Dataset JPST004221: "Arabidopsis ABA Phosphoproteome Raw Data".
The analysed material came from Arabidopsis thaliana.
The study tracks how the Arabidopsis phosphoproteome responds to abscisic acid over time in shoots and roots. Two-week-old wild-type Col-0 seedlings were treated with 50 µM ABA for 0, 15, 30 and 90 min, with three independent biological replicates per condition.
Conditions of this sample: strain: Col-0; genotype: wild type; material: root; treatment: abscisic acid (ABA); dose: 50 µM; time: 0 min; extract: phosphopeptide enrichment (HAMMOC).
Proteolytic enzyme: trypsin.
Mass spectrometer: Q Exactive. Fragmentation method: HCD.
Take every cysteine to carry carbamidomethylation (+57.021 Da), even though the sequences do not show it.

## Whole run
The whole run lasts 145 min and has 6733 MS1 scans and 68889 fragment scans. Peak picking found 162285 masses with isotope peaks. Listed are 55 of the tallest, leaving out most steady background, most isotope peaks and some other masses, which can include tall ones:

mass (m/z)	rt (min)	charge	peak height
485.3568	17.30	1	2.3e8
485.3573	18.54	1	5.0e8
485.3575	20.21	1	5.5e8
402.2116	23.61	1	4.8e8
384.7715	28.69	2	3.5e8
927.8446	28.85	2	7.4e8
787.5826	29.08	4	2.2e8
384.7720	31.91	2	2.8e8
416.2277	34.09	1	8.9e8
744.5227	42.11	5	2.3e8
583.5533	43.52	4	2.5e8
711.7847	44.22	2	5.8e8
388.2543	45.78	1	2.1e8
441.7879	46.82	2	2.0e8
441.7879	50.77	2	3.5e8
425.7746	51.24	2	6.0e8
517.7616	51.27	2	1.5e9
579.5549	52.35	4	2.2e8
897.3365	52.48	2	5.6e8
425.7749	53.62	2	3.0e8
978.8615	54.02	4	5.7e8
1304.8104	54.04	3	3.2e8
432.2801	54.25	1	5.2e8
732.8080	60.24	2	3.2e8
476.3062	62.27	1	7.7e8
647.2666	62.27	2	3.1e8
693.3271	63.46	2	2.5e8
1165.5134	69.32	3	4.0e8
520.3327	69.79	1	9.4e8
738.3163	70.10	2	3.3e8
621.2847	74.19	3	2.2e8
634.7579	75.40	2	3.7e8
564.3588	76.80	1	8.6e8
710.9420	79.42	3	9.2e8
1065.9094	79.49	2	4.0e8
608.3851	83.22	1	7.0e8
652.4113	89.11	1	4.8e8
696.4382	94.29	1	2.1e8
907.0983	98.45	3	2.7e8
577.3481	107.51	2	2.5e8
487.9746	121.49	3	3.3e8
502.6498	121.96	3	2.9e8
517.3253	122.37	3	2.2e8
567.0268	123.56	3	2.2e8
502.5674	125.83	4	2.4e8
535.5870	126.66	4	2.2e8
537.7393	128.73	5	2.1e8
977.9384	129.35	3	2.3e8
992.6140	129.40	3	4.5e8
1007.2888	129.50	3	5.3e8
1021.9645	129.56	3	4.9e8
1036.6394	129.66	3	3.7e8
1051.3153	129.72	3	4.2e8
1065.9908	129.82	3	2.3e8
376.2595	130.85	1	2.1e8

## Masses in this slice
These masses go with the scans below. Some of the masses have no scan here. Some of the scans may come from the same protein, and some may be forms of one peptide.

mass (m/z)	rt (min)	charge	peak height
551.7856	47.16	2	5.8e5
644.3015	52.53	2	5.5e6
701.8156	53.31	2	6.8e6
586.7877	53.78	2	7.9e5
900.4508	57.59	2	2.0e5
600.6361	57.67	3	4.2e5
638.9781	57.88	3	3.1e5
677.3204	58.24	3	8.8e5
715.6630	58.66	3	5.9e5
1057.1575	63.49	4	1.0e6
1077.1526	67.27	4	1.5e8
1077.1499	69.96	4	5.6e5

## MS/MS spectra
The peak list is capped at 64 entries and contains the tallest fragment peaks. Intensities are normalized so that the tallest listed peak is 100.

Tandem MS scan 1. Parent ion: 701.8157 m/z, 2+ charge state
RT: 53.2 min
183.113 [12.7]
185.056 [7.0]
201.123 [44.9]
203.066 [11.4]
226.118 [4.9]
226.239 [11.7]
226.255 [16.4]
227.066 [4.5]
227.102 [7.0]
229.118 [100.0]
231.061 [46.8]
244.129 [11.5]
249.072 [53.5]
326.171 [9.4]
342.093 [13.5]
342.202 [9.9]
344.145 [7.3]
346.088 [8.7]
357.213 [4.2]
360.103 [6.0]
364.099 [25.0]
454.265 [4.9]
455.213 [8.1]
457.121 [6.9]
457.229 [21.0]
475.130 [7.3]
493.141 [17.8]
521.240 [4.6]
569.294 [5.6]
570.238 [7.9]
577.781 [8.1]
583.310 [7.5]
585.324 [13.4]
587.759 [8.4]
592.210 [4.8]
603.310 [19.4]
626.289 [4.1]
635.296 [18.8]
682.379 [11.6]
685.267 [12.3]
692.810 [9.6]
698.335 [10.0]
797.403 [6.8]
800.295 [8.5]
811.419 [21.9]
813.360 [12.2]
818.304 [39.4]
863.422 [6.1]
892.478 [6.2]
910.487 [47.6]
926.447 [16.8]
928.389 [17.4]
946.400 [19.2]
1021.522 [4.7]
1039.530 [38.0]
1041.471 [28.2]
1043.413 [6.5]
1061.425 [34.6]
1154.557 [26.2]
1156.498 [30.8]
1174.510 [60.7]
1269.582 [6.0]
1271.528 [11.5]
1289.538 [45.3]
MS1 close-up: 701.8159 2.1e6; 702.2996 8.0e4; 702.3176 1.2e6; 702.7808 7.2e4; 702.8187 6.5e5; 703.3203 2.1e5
Matched peaks:
201.123	a2
227.102	int. PE
229.118	b2
231.061	y2-H2O
244.129	int. DK
249.072	y2
326.171	int. PEV
342.093	int. EDD-H2O
342.202	b3
344.145	int. DLD
346.088	y3-H2O
357.213	int. LDK
360.103	int. EDD
364.099	y3
454.265	int. LDKP
455.213	int. PEVE
457.229	b4
475.130	y4-H2O
493.141	y4
570.238	int. PEVED
577.781	b10(2+)
585.324	b5
587.759	y10(2+)
592.210	y5
626.289	b11-H2O(2+)
635.296	b11(2+)
682.379	b6
685.267	int. PEVEDD
692.810	prec-H2O(2+)
800.295	y7-H2O
811.419	b7
818.304	y7
892.478	b8-H2O
910.487	b8
928.389	y8-H2O
946.400	y8
1021.522	b9-H2O
1039.530	b9
1043.413	y9-H2O
1061.425	y9
1154.557	b10
1156.498	y10-H2O
1174.510	y10
1269.582	b11
1271.528	y11-H2O
1289.538	y11
Top candidate: IDLDKPEVEDDD
Confidence: very high, 99%

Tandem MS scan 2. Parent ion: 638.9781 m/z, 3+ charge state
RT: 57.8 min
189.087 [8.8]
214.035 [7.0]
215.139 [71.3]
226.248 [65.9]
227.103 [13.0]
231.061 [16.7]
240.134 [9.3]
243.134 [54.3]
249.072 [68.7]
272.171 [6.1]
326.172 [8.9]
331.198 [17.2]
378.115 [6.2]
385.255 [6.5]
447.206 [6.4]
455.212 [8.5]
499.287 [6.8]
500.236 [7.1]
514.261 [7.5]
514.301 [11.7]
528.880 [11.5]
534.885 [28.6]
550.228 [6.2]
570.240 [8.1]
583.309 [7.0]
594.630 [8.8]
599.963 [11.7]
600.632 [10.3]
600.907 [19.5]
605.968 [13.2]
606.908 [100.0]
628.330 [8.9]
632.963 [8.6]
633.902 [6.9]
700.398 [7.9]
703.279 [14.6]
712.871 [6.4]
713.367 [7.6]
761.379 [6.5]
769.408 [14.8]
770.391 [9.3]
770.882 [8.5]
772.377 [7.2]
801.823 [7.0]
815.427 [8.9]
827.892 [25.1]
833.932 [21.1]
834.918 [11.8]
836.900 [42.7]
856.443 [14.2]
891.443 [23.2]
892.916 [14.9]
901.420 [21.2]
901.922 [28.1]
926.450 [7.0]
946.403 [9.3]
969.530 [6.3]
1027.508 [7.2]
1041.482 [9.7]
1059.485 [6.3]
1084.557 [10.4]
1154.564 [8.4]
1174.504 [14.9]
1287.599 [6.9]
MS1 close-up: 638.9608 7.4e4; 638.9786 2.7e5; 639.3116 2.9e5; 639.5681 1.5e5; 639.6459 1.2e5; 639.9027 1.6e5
Matched peaks:
215.139	a2
227.103	int. PE
231.061	y2-H2O
243.134	b2
249.072	y2
326.172	int. PEV
378.115	y3
455.212	int. PEVE
499.287	int. EQKI
500.236	b4
570.240	int. PEVED
628.330	b5
703.279	y6
769.408	b13(2+)
772.377	y13(2+)
827.892	y14-H2O(2+)
833.932	b14(2+)
836.900	y14(2+)
856.443	b7
891.443	b15(2+)
892.916	y15-NH3(2+)
901.420	y15(2+)
901.922	y15(2+) iso1
946.403	y8
969.530	b8
1041.482	y9-H2O
1059.485	y9
1084.557	b9
1174.504	y10
1287.599	y11
Top candidate: LEEQKIDLDKPEVEDD
Confidence: very high, 99%

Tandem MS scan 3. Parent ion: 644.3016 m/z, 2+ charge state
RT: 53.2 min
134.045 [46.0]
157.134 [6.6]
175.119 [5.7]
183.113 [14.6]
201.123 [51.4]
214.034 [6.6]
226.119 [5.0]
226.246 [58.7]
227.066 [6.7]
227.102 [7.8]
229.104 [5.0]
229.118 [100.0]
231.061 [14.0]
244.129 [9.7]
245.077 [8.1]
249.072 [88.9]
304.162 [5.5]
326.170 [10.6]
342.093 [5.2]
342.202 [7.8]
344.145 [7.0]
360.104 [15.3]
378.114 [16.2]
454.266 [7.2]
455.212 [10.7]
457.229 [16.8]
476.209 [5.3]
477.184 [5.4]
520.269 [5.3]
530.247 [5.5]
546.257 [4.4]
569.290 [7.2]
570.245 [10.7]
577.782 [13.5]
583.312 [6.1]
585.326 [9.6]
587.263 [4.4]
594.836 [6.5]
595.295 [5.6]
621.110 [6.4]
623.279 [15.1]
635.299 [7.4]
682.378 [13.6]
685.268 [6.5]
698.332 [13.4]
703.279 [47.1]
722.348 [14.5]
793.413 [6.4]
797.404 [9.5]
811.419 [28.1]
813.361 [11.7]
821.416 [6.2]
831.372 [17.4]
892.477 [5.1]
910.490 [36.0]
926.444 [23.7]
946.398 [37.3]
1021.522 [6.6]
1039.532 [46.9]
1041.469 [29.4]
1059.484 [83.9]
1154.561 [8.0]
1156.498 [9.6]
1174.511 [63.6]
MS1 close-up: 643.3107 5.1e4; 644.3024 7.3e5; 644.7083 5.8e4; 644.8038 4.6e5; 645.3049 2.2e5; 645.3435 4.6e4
Relative to scan 1, this peptide measures about 115.03 Da lighter. The peaks in common include scan 1's b5, b6, b7, b8, b9, b10, b10(2+) and y2. Moved by the same mass: that scan's y4 to 378.114 (y3 here), y5 to 477.184 (y4 here), y7 to 703.279 (y6 here), y8 to 831.372 (y7 here), y9 to 946.398 (y8 here).
Matched peaks:
134.045	y1
201.123	a2
227.066	int. ED-H2O
227.102	int. PE
229.118	b2
231.061	y2-H2O
244.129	int. DK
245.077	int. ED
249.072	y2
326.170	int. PEV
342.202	b3
344.145	int. DLD
360.104	y3-H2O
378.114	y3
454.266	int. LDKP
455.212	int. PEVE
457.229	b4
477.184	y4
520.269	b9(2+)
530.247	y9(2+)
570.245	int. PEVED
577.782	b10(2+)
585.326	b5
635.299	prec-H2O(2+)
682.378	b6
685.268	y6-H2O
703.279	y6
793.413	b7-H2O
811.419	b7
813.361	y7-H2O
831.372	y7
892.477	b8-H2O
910.490	b8
946.398	y8
1021.522	b9-H2O
1039.532	b9
1041.469	y9-H2O
1059.484	y9
1154.561	b10
1156.498	y10-H2O
1174.511	y10
Top candidate: IDLDKPEVEDD
Confidence: very high, 99%

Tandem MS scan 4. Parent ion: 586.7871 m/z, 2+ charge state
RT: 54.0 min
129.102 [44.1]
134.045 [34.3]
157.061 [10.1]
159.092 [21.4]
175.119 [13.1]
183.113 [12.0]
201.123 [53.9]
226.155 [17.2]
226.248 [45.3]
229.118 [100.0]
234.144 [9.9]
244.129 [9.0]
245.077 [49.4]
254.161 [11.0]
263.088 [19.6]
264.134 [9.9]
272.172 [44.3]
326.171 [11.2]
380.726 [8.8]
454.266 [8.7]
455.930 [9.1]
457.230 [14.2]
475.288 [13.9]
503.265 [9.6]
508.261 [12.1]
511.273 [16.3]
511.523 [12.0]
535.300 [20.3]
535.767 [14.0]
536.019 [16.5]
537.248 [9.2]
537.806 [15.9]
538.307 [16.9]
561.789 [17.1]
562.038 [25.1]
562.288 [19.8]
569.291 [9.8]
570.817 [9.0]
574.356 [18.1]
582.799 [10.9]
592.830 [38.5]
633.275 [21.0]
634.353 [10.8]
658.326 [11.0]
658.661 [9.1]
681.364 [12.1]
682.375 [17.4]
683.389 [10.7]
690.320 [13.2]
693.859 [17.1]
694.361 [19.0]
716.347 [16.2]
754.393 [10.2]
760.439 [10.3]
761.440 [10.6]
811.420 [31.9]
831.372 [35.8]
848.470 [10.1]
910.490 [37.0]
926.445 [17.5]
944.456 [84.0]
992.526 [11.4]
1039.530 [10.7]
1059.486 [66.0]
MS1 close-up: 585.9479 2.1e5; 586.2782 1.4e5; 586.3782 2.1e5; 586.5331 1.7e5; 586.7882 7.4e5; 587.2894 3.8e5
Relative to scan 3, the neutral mass is about 115.03 Da lighter. The peaks in common include scan 3's b2, b4, b6, b7, b8, b9 and y1. Shifted by that mass: that scan's y3 to 263.088 (y2 here), y7 to 716.347 (y6 here), y8 to 831.372 (y7 here), y9 to 944.456 (y8 here), y10 to 1059.486 (y9 here).
Matched peaks:
134.045	y1
201.123	a2
226.155	int. KP
229.118	b2
244.129	int. DK
245.077	y2-H2O
263.088	y2
326.171	int. PEV
454.266	int. LDKP
457.230	b4
682.375	b6
716.347	y6
811.420	b7
831.372	y7
910.490	b8
926.445	y8-H2O
944.456	y8
1039.530	b9
1059.486	y9
Top candidate: IDLDKPEVED
Confidence: very high, 99%

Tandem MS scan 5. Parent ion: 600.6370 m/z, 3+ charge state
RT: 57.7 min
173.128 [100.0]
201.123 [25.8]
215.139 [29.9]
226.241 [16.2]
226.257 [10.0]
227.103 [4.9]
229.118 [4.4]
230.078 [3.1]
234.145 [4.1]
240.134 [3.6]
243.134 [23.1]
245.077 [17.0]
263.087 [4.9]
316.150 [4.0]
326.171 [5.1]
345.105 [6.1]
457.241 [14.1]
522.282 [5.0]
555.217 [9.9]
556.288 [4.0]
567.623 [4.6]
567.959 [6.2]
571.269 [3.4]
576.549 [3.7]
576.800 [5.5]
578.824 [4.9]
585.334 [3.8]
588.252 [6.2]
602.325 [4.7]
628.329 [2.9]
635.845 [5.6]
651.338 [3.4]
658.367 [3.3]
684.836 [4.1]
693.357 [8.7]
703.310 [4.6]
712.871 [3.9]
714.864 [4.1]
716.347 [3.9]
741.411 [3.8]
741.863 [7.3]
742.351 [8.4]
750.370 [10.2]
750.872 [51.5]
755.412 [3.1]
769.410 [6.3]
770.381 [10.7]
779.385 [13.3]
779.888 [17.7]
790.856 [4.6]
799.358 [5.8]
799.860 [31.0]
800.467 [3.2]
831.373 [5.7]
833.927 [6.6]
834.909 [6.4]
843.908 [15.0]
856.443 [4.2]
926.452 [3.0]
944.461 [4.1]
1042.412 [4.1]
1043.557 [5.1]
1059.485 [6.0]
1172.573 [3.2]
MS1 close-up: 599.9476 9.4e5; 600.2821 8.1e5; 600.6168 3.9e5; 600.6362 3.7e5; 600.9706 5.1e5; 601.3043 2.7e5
Compared with scan 2, the neutral mass is about 115.02 Da lighter. Shared peaks include that scan's b2, b5, b7, b13(2+) and b14(2+). Moved by the same mass: that scan's y3 to 263.087 (y2 here), y6 to 588.252 (y5 here), y8 to 831.373 (y7 here), y9 to 944.461 (y8 here), y10 to 1059.485 (y9 here).
Matched peaks:
215.139	a2
243.134	b2
245.077	y2-H2O
263.087	y2
326.171	int. PEV
588.252	y5
628.329	b5
714.864	y12(2+)
716.347	y6
741.411	b6
769.410	b13(2+)
770.381	y13-H2O(2+)
779.385	y13(2+)
779.888	y13(2+) iso1
831.373	y7
833.927	b14(2+)
834.909	y14-H2O(2+)
843.908	y14(2+)
856.443	b7
926.452	y8-H2O
944.461	y8
1059.485	y9
1172.573	y10
Top candidate: LEEQKIDLDKPEVED
Confidence: very high, 99%

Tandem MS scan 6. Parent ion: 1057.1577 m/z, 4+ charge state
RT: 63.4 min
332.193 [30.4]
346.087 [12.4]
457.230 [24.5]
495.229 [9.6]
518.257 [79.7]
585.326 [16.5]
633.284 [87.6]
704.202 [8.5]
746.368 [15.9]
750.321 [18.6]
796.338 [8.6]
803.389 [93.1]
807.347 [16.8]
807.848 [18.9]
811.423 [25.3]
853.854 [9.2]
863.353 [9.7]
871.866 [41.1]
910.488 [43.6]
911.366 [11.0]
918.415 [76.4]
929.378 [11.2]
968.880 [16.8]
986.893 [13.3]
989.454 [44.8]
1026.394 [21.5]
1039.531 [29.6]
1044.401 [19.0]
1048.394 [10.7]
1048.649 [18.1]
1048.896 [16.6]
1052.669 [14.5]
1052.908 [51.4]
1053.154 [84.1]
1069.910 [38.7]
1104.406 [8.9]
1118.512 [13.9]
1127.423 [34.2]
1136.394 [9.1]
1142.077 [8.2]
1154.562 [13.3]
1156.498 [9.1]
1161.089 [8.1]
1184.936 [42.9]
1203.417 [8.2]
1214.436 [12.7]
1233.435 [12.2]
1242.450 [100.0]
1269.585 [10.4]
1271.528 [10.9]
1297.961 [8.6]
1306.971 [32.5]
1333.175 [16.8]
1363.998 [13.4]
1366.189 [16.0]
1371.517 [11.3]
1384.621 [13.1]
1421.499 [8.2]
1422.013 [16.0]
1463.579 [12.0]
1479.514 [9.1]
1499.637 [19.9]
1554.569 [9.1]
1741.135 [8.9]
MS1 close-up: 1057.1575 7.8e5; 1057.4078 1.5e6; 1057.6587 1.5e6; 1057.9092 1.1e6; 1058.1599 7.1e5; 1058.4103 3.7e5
Relative to scan 1, this peptide measures about 2822.98 Da heavier. The peaks in common include scan 1's b4, b5, b7, b8, b9, b10 and b11.
Matched peaks:
332.193	y4
346.087	int. DDD
457.230	b4
495.229	y11(2+)
518.257	y6
585.326	b5
633.284	y7
746.368	y8
750.321	b13(2+)
796.338	y16(2+)
803.389	y9
807.347	b14(2+)
807.848	b14(2+) iso1
811.423	b7
853.854	y17(2+)
863.353	b15-NH3(2+)
871.866	b15(2+)
910.488	b8
911.366	y18(2+)
918.415	y10
929.378	b16(2+)
968.880	y19(2+)
986.893	b17(2+)
989.454	y11
1026.394	y20(2+)
1039.531	b9
1044.401	b18(2+)
1052.908	prec-NH3(4+)
1053.154	prec-NH3(4+) iso1
1069.910	y21(2+)
1127.423	y22(2+)
1154.562	b10
1184.936	y23(2+)
1214.436	y34(3+)
1233.435	y24-H2O(2+)
1242.450	y24(2+)
1269.585	b11
1297.961	y25-H2O(2+)
1306.971	y25(2+)
1333.175	y37(3+)
1363.998	y26(2+)
1371.517	y38(3+)
1384.621	b12
1421.499	y27(2+)
1463.579	y15
1499.637	b13
1554.569	b27(2+)
Top candidate: IDLDKPEVEDDDDNEDDDSDDDDKDDDEADGLDGEAGGK
Confidence: very high, 99%

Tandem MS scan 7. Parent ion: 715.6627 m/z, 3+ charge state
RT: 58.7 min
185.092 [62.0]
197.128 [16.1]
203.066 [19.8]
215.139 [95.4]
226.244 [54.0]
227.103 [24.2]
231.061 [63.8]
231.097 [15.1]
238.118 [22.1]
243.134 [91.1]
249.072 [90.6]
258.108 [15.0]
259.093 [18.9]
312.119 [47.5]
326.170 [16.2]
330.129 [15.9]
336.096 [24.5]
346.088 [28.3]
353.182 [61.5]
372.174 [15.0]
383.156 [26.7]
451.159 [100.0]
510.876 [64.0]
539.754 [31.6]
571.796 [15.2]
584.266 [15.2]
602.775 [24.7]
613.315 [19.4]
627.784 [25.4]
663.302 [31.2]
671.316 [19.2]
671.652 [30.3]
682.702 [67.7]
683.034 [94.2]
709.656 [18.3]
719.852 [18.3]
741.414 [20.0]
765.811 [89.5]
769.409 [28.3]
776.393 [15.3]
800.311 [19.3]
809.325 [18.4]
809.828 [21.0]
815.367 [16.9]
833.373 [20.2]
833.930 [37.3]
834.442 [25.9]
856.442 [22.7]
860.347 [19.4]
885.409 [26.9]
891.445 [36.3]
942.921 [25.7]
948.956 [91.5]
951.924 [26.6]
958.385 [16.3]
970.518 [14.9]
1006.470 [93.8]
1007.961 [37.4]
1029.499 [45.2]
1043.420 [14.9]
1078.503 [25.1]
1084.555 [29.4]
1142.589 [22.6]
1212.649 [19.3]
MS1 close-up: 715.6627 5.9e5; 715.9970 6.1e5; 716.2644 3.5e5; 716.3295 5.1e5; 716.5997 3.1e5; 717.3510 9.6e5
Compared with scan 2, this peptide measures about 230.05 Da heavier. Shared peaks include scan 2's b2, b7, b9, b13(2+), b14(2+), b15(2+) and y2. Shifted by that mass, divided by the ion's charge: that scan's y14(2+) to 951.924 (y16(2+) here).
Matched peaks:
215.139	a2
231.061	y2-H2O
243.134	b2
249.072	y2
326.170	int. PEV
346.088	y3-H2O
372.174	b3
709.656	prec-H2O(3+)
741.414	b6
769.409	b13(2+)
833.930	b14(2+)
856.442	b7
891.445	b15(2+)
942.921	y16-H2O(2+)
948.956	b16(2+)
951.924	y16(2+)
1006.470	b17(2+)
1043.420	y9-H2O
1084.555	b9
1212.649	b10
Top candidate: LEEQKIDLDKPEVEDDDD
Confidence: very high, 99%

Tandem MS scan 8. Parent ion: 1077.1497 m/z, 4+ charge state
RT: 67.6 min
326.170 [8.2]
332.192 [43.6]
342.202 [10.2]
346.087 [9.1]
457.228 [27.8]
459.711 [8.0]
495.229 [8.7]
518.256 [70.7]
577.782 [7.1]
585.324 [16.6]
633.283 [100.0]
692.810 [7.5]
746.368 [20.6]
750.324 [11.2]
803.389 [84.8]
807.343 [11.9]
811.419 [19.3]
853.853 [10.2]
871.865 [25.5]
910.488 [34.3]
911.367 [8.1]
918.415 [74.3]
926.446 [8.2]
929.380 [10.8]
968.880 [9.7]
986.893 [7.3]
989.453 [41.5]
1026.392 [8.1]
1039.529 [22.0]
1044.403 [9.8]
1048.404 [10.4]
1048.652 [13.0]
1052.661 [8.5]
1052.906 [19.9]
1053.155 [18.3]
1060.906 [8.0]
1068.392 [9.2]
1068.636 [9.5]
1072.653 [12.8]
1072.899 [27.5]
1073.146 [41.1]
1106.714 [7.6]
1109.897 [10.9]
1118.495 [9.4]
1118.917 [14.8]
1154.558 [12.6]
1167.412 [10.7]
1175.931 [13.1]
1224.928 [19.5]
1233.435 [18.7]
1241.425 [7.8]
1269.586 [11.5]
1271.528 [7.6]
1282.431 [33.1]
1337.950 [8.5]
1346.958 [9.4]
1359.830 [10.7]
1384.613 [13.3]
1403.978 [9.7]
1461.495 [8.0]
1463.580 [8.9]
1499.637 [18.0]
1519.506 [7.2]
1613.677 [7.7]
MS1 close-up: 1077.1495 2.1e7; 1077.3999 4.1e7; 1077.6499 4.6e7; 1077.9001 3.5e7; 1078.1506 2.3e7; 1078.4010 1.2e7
Relative to scan 6, this peptide measures about 79.97 Da heavier. Recurring here: that scan's y10, y11, y11(2+), y15, y17(2+), y18(2+), y19(2+) and y20(2+). Shifted by that mass, divided by the ion's charge: scan 6's y21(2+) to 1109.897, y22(2+) to 1167.412, y23(2+) to 1224.928, y24(2+) to 1282.431, y25(2+) to 1346.958.
Matched peaks:
326.170	int. PEV
332.192	y4
342.202	b3
346.087	int. DDD
457.228	b4
459.711	y10(2+)
495.229	y11(2+)
518.256	y6
577.782	b10(2+)
585.324	b5
633.283	y7
692.810	b12(2+)
746.368	y8
750.324	b13(2+)
803.389	y9
807.343	b14(2+)
811.419	b7
853.853	y17(2+)
871.865	b15(2+)
910.488	b8
911.367	y18(2+)
918.415	y10
929.380	b16(2+)
968.880	y19(2+)
986.893	b17(2+)
989.453	y11
1026.392	y20(2+)
1039.529	b9
1044.403	b18(2+)
1052.661	prec-H3PO4(4+)
1052.906	prec-H3PO4(4+) iso1
1053.155	prec-H3PO4(4+) iso2
1060.906	y21-H3PO4(2+)
1072.653	prec-H2O(4+)
1072.899	prec-NH3(4+)
1073.146	prec-NH3(4+) iso1
1109.897	y21(2+)
1118.495	y12
1154.558	b10
1167.412	y22(2+)
1175.931	y23-H3PO4(2+)
1224.928	y23(2+)
1233.435	y24-H3PO4(2+)
1269.586	b11
1282.431	y24(2+)
1337.950	y25-H2O(2+)
1346.958	y25(2+)
1359.830	y37(3+)
1384.613	b12
1403.978	y26(2+)
1461.495	y27(2+)
1463.580	y15
1499.637	b13
1613.677	b14
Top candidate: IDLDKPEVEDDDDNEDDDS(+79.97)DDDDKDDDEADGLDGEAGGK
Confidence: very high, 99%

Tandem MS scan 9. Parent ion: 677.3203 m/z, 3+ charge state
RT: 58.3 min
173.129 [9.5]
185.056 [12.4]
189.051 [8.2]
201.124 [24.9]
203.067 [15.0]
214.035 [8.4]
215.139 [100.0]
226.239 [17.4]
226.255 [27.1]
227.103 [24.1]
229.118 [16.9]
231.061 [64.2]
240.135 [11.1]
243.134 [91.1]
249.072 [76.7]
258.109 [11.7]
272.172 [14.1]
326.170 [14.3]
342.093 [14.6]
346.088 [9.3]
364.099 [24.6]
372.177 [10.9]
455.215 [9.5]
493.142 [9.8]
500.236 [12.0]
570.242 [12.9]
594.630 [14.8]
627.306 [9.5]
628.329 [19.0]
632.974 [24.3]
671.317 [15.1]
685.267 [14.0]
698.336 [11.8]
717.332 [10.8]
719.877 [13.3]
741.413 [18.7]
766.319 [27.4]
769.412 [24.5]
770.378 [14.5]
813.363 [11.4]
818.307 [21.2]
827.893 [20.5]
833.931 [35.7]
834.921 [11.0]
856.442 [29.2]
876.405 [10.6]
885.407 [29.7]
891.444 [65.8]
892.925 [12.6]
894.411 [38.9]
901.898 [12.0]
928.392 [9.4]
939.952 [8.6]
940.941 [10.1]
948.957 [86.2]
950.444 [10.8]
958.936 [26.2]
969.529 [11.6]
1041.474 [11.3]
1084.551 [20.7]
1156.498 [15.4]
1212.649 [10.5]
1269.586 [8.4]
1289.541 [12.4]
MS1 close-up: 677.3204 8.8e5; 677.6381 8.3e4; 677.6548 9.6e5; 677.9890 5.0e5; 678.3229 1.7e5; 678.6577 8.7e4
Compared with scan 2, the neutral mass is about 115.03 Da heavier. Shared peaks include scan 2's b5, b7, b8, b9, b13(2+), b14(2+), b15(2+) and y2. Moved by the same mass, divided by the ion's charge: scan 2's y3 to 493.142 (y4 here), y6 to 818.307 (y7 here), y10 to 1289.541 (y11 here), y14(2+) to 894.411 (y15(2+) here), y15(2+) to 958.936 (y16(2+) here).
Matched peaks:
201.124	int. ID-CO
215.139	a2
227.103	int. PE
229.118	int. ID
231.061	y2-H2O
243.134	b2
249.072	y2
258.109	int. EQ
326.170	int. PEV
346.088	y3-H2O
364.099	y3
372.177	b3
455.215	int. PEVE
493.142	y4
500.236	b4
570.242	int. PEVED
628.329	b5
671.317	prec-H2O(3+)
685.267	int. PEVEDD
719.877	b12(2+)
741.413	b6
769.412	b13(2+)
818.307	y7
833.931	b14(2+)
856.442	b7
885.407	y15-H2O(2+)
891.444	b15(2+)
894.411	y15(2+)
928.392	y8-H2O
939.952	b16-H2O(2+)
948.957	b16(2+)
958.936	y16(2+)
969.529	b8
1084.551	b9
1156.498	y10-H2O
1212.649	b10
1289.541	y11
Top candidate: LEEQKIDLDKPEVEDDD
Confidence: very high, 99%

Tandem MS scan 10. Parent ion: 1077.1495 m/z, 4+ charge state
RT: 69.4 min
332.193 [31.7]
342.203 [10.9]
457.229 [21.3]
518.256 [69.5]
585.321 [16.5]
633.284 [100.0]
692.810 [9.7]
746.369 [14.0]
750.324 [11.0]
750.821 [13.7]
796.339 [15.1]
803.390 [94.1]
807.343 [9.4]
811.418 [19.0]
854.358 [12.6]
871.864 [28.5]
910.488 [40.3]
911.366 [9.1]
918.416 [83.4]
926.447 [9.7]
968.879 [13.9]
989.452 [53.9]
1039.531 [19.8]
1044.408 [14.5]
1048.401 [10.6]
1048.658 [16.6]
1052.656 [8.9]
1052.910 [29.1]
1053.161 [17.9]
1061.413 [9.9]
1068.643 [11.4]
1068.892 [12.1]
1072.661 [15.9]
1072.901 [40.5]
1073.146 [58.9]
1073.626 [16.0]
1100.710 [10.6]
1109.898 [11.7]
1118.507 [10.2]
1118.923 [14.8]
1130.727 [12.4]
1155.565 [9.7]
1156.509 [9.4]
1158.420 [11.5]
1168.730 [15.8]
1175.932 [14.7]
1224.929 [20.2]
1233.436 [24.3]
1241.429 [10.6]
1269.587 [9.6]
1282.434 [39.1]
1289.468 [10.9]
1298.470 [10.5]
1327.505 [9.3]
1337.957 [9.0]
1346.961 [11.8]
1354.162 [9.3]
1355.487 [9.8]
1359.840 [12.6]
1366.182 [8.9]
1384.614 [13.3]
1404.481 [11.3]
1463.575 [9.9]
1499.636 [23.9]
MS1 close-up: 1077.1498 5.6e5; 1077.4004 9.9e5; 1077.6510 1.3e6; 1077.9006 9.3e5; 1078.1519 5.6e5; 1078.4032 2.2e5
Same precursor as scan 8, but 2 min later. Shared peaks include that scan's y12, y15, y18(2+), y19(2+), y21(2+), y23(2+), y24(2+) and y25(2+).
Matched peaks:
332.193	y4
342.203	b3
457.229	b4
518.256	y6
585.321	b5
633.284	y7
692.810	b12(2+)
746.369	y8
750.324	b13(2+)
750.821	b13(2+) iso1
796.339	y16(2+)
803.390	y9
807.343	b14(2+)
811.418	b7
871.864	b15(2+)
910.488	b8
911.366	y18(2+)
918.416	y10
968.879	y19(2+)
989.452	y11
1039.531	b9
1044.408	b18(2+)
1052.656	prec-H3PO4(4+)
1052.910	prec-H3PO4(4+) iso1
1053.161	prec-H3PO4(4+) iso2
1072.901	prec-NH3(4+)
1073.146	prec-NH3(4+) iso1
1109.898	y21(2+)
1118.507	y12
1175.932	y23-H3PO4(2+)
1224.929	y23(2+)
1233.436	y24-H3PO4(2+)
1269.587	b11
1282.434	y24(2+)
1337.957	y25-H2O(2+)
1346.961	y25(2+)
1384.614	b12
1463.575	y15
1499.636	b13
Top candidate: IDLDKPEVEDDDDNEDDDS(+79.97)DDDDKDDDEADGLDGEAGGK
Confidence: very high, 99%

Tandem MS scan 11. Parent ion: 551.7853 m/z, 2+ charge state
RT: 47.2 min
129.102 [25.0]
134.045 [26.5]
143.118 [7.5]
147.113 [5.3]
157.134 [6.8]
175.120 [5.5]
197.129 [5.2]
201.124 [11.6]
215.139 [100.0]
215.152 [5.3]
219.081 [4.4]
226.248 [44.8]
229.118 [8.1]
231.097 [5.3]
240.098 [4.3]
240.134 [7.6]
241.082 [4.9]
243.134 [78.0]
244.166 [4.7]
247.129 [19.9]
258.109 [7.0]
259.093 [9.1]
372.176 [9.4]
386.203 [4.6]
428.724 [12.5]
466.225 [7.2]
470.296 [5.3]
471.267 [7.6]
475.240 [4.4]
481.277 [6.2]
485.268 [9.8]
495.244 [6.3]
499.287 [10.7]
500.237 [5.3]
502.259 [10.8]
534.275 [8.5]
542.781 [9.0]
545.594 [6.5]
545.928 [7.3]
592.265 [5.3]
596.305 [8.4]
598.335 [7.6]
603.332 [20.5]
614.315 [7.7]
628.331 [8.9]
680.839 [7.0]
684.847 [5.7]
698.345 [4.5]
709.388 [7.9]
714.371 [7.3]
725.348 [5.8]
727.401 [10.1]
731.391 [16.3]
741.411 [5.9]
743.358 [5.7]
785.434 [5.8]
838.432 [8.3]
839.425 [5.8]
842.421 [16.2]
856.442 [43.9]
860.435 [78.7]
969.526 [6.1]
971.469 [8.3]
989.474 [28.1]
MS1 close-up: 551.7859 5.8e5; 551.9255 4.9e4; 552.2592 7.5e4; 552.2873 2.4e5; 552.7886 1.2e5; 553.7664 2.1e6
Against scan 5, the neutral mass is about 697.33 Da lighter. Shared peaks include that scan's b2, b5, b6 and b7. Moved by the same mass, divided by the ion's charge: that scan's b14(2+) to 485.268 (b8(2+) here), y7 to 134.045 (y1 here), y8 to 247.129 (y2 here), y10 to 475.240 (y4 here), y14(2+) to 495.244 (y8(2+) here).
Matched peaks:
134.045	y1
215.139	a2
229.118	y2-H2O
231.097	int. EE-CO
240.098	int. EQ-H2O
241.082	int. EE-H2O
243.134	b2
247.129	y2
258.109	int. EQ
259.093	int. EE
372.176	b3
386.203	int. EQK
428.724	b7(2+)
470.296	int. KIDL
475.240	y4
485.268	b8(2+)
495.244	y8(2+)
499.287	int. EQKI
500.237	b4
542.781	prec-H2O(2+)
603.332	y5
628.331	b5
714.371	y6-NH3
731.391	y6
741.411	b6
838.432	b7-H2O
842.421	y7-H2O
856.442	b7
860.435	y7
969.526	b8
971.469	y8-H2O
989.474	y8
Top candidate: LEEQKIDLD
Confidence: very high, 99%

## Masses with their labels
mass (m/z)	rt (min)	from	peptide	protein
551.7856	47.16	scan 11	LEEQKIDLD	At3g12390 (or a close relative)
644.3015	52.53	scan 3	IDLDKPEVEDD	At3g12390 (or a close relative)
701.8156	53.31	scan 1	IDLDKPEVEDDD	At3g12390 (or a close relative)
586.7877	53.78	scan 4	IDLDKPEVED	At3g12390 (or a close relative)
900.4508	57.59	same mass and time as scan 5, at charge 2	LEEQKIDLDKPEVED	At3g12390 (or a close relative)
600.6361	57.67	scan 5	LEEQKIDLDKPEVED	At3g12390 (or a close relative)
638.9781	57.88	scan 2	LEEQKIDLDKPEVEDD	At3g12390 (or a close relative)
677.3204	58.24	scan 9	LEEQKIDLDKPEVEDDD	At3g12390 (or a close relative)
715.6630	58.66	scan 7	LEEQKIDLDKPEVEDDDD	At3g12390 (or a close relative)
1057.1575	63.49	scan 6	IDLDKPEVEDDDDNEDDDSDDDDKDDDEADGLDGEAGGK	At3g12390
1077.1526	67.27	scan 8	IDLDKPEVEDDDDNEDDDS(+79.97)DDDDKDDDEADGLDGEAGGK	At3g12390
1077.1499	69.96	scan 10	IDLDKPEVEDDDDNEDDDS(+79.97)DDDDKDDDEADGLDGEAGGK	At3g12390

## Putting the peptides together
- Scans 1, 2, 3, 4, 5, 6, 7, 8, 9, 10 and 11: 9 peptides of Nascent polypeptide-associated complex subunit alpha-like protein 1 (At3g12390, Q9LHG9). These scans cover residues 13-56 of its 203 residues. 8 of the peptides could also come from a close relative.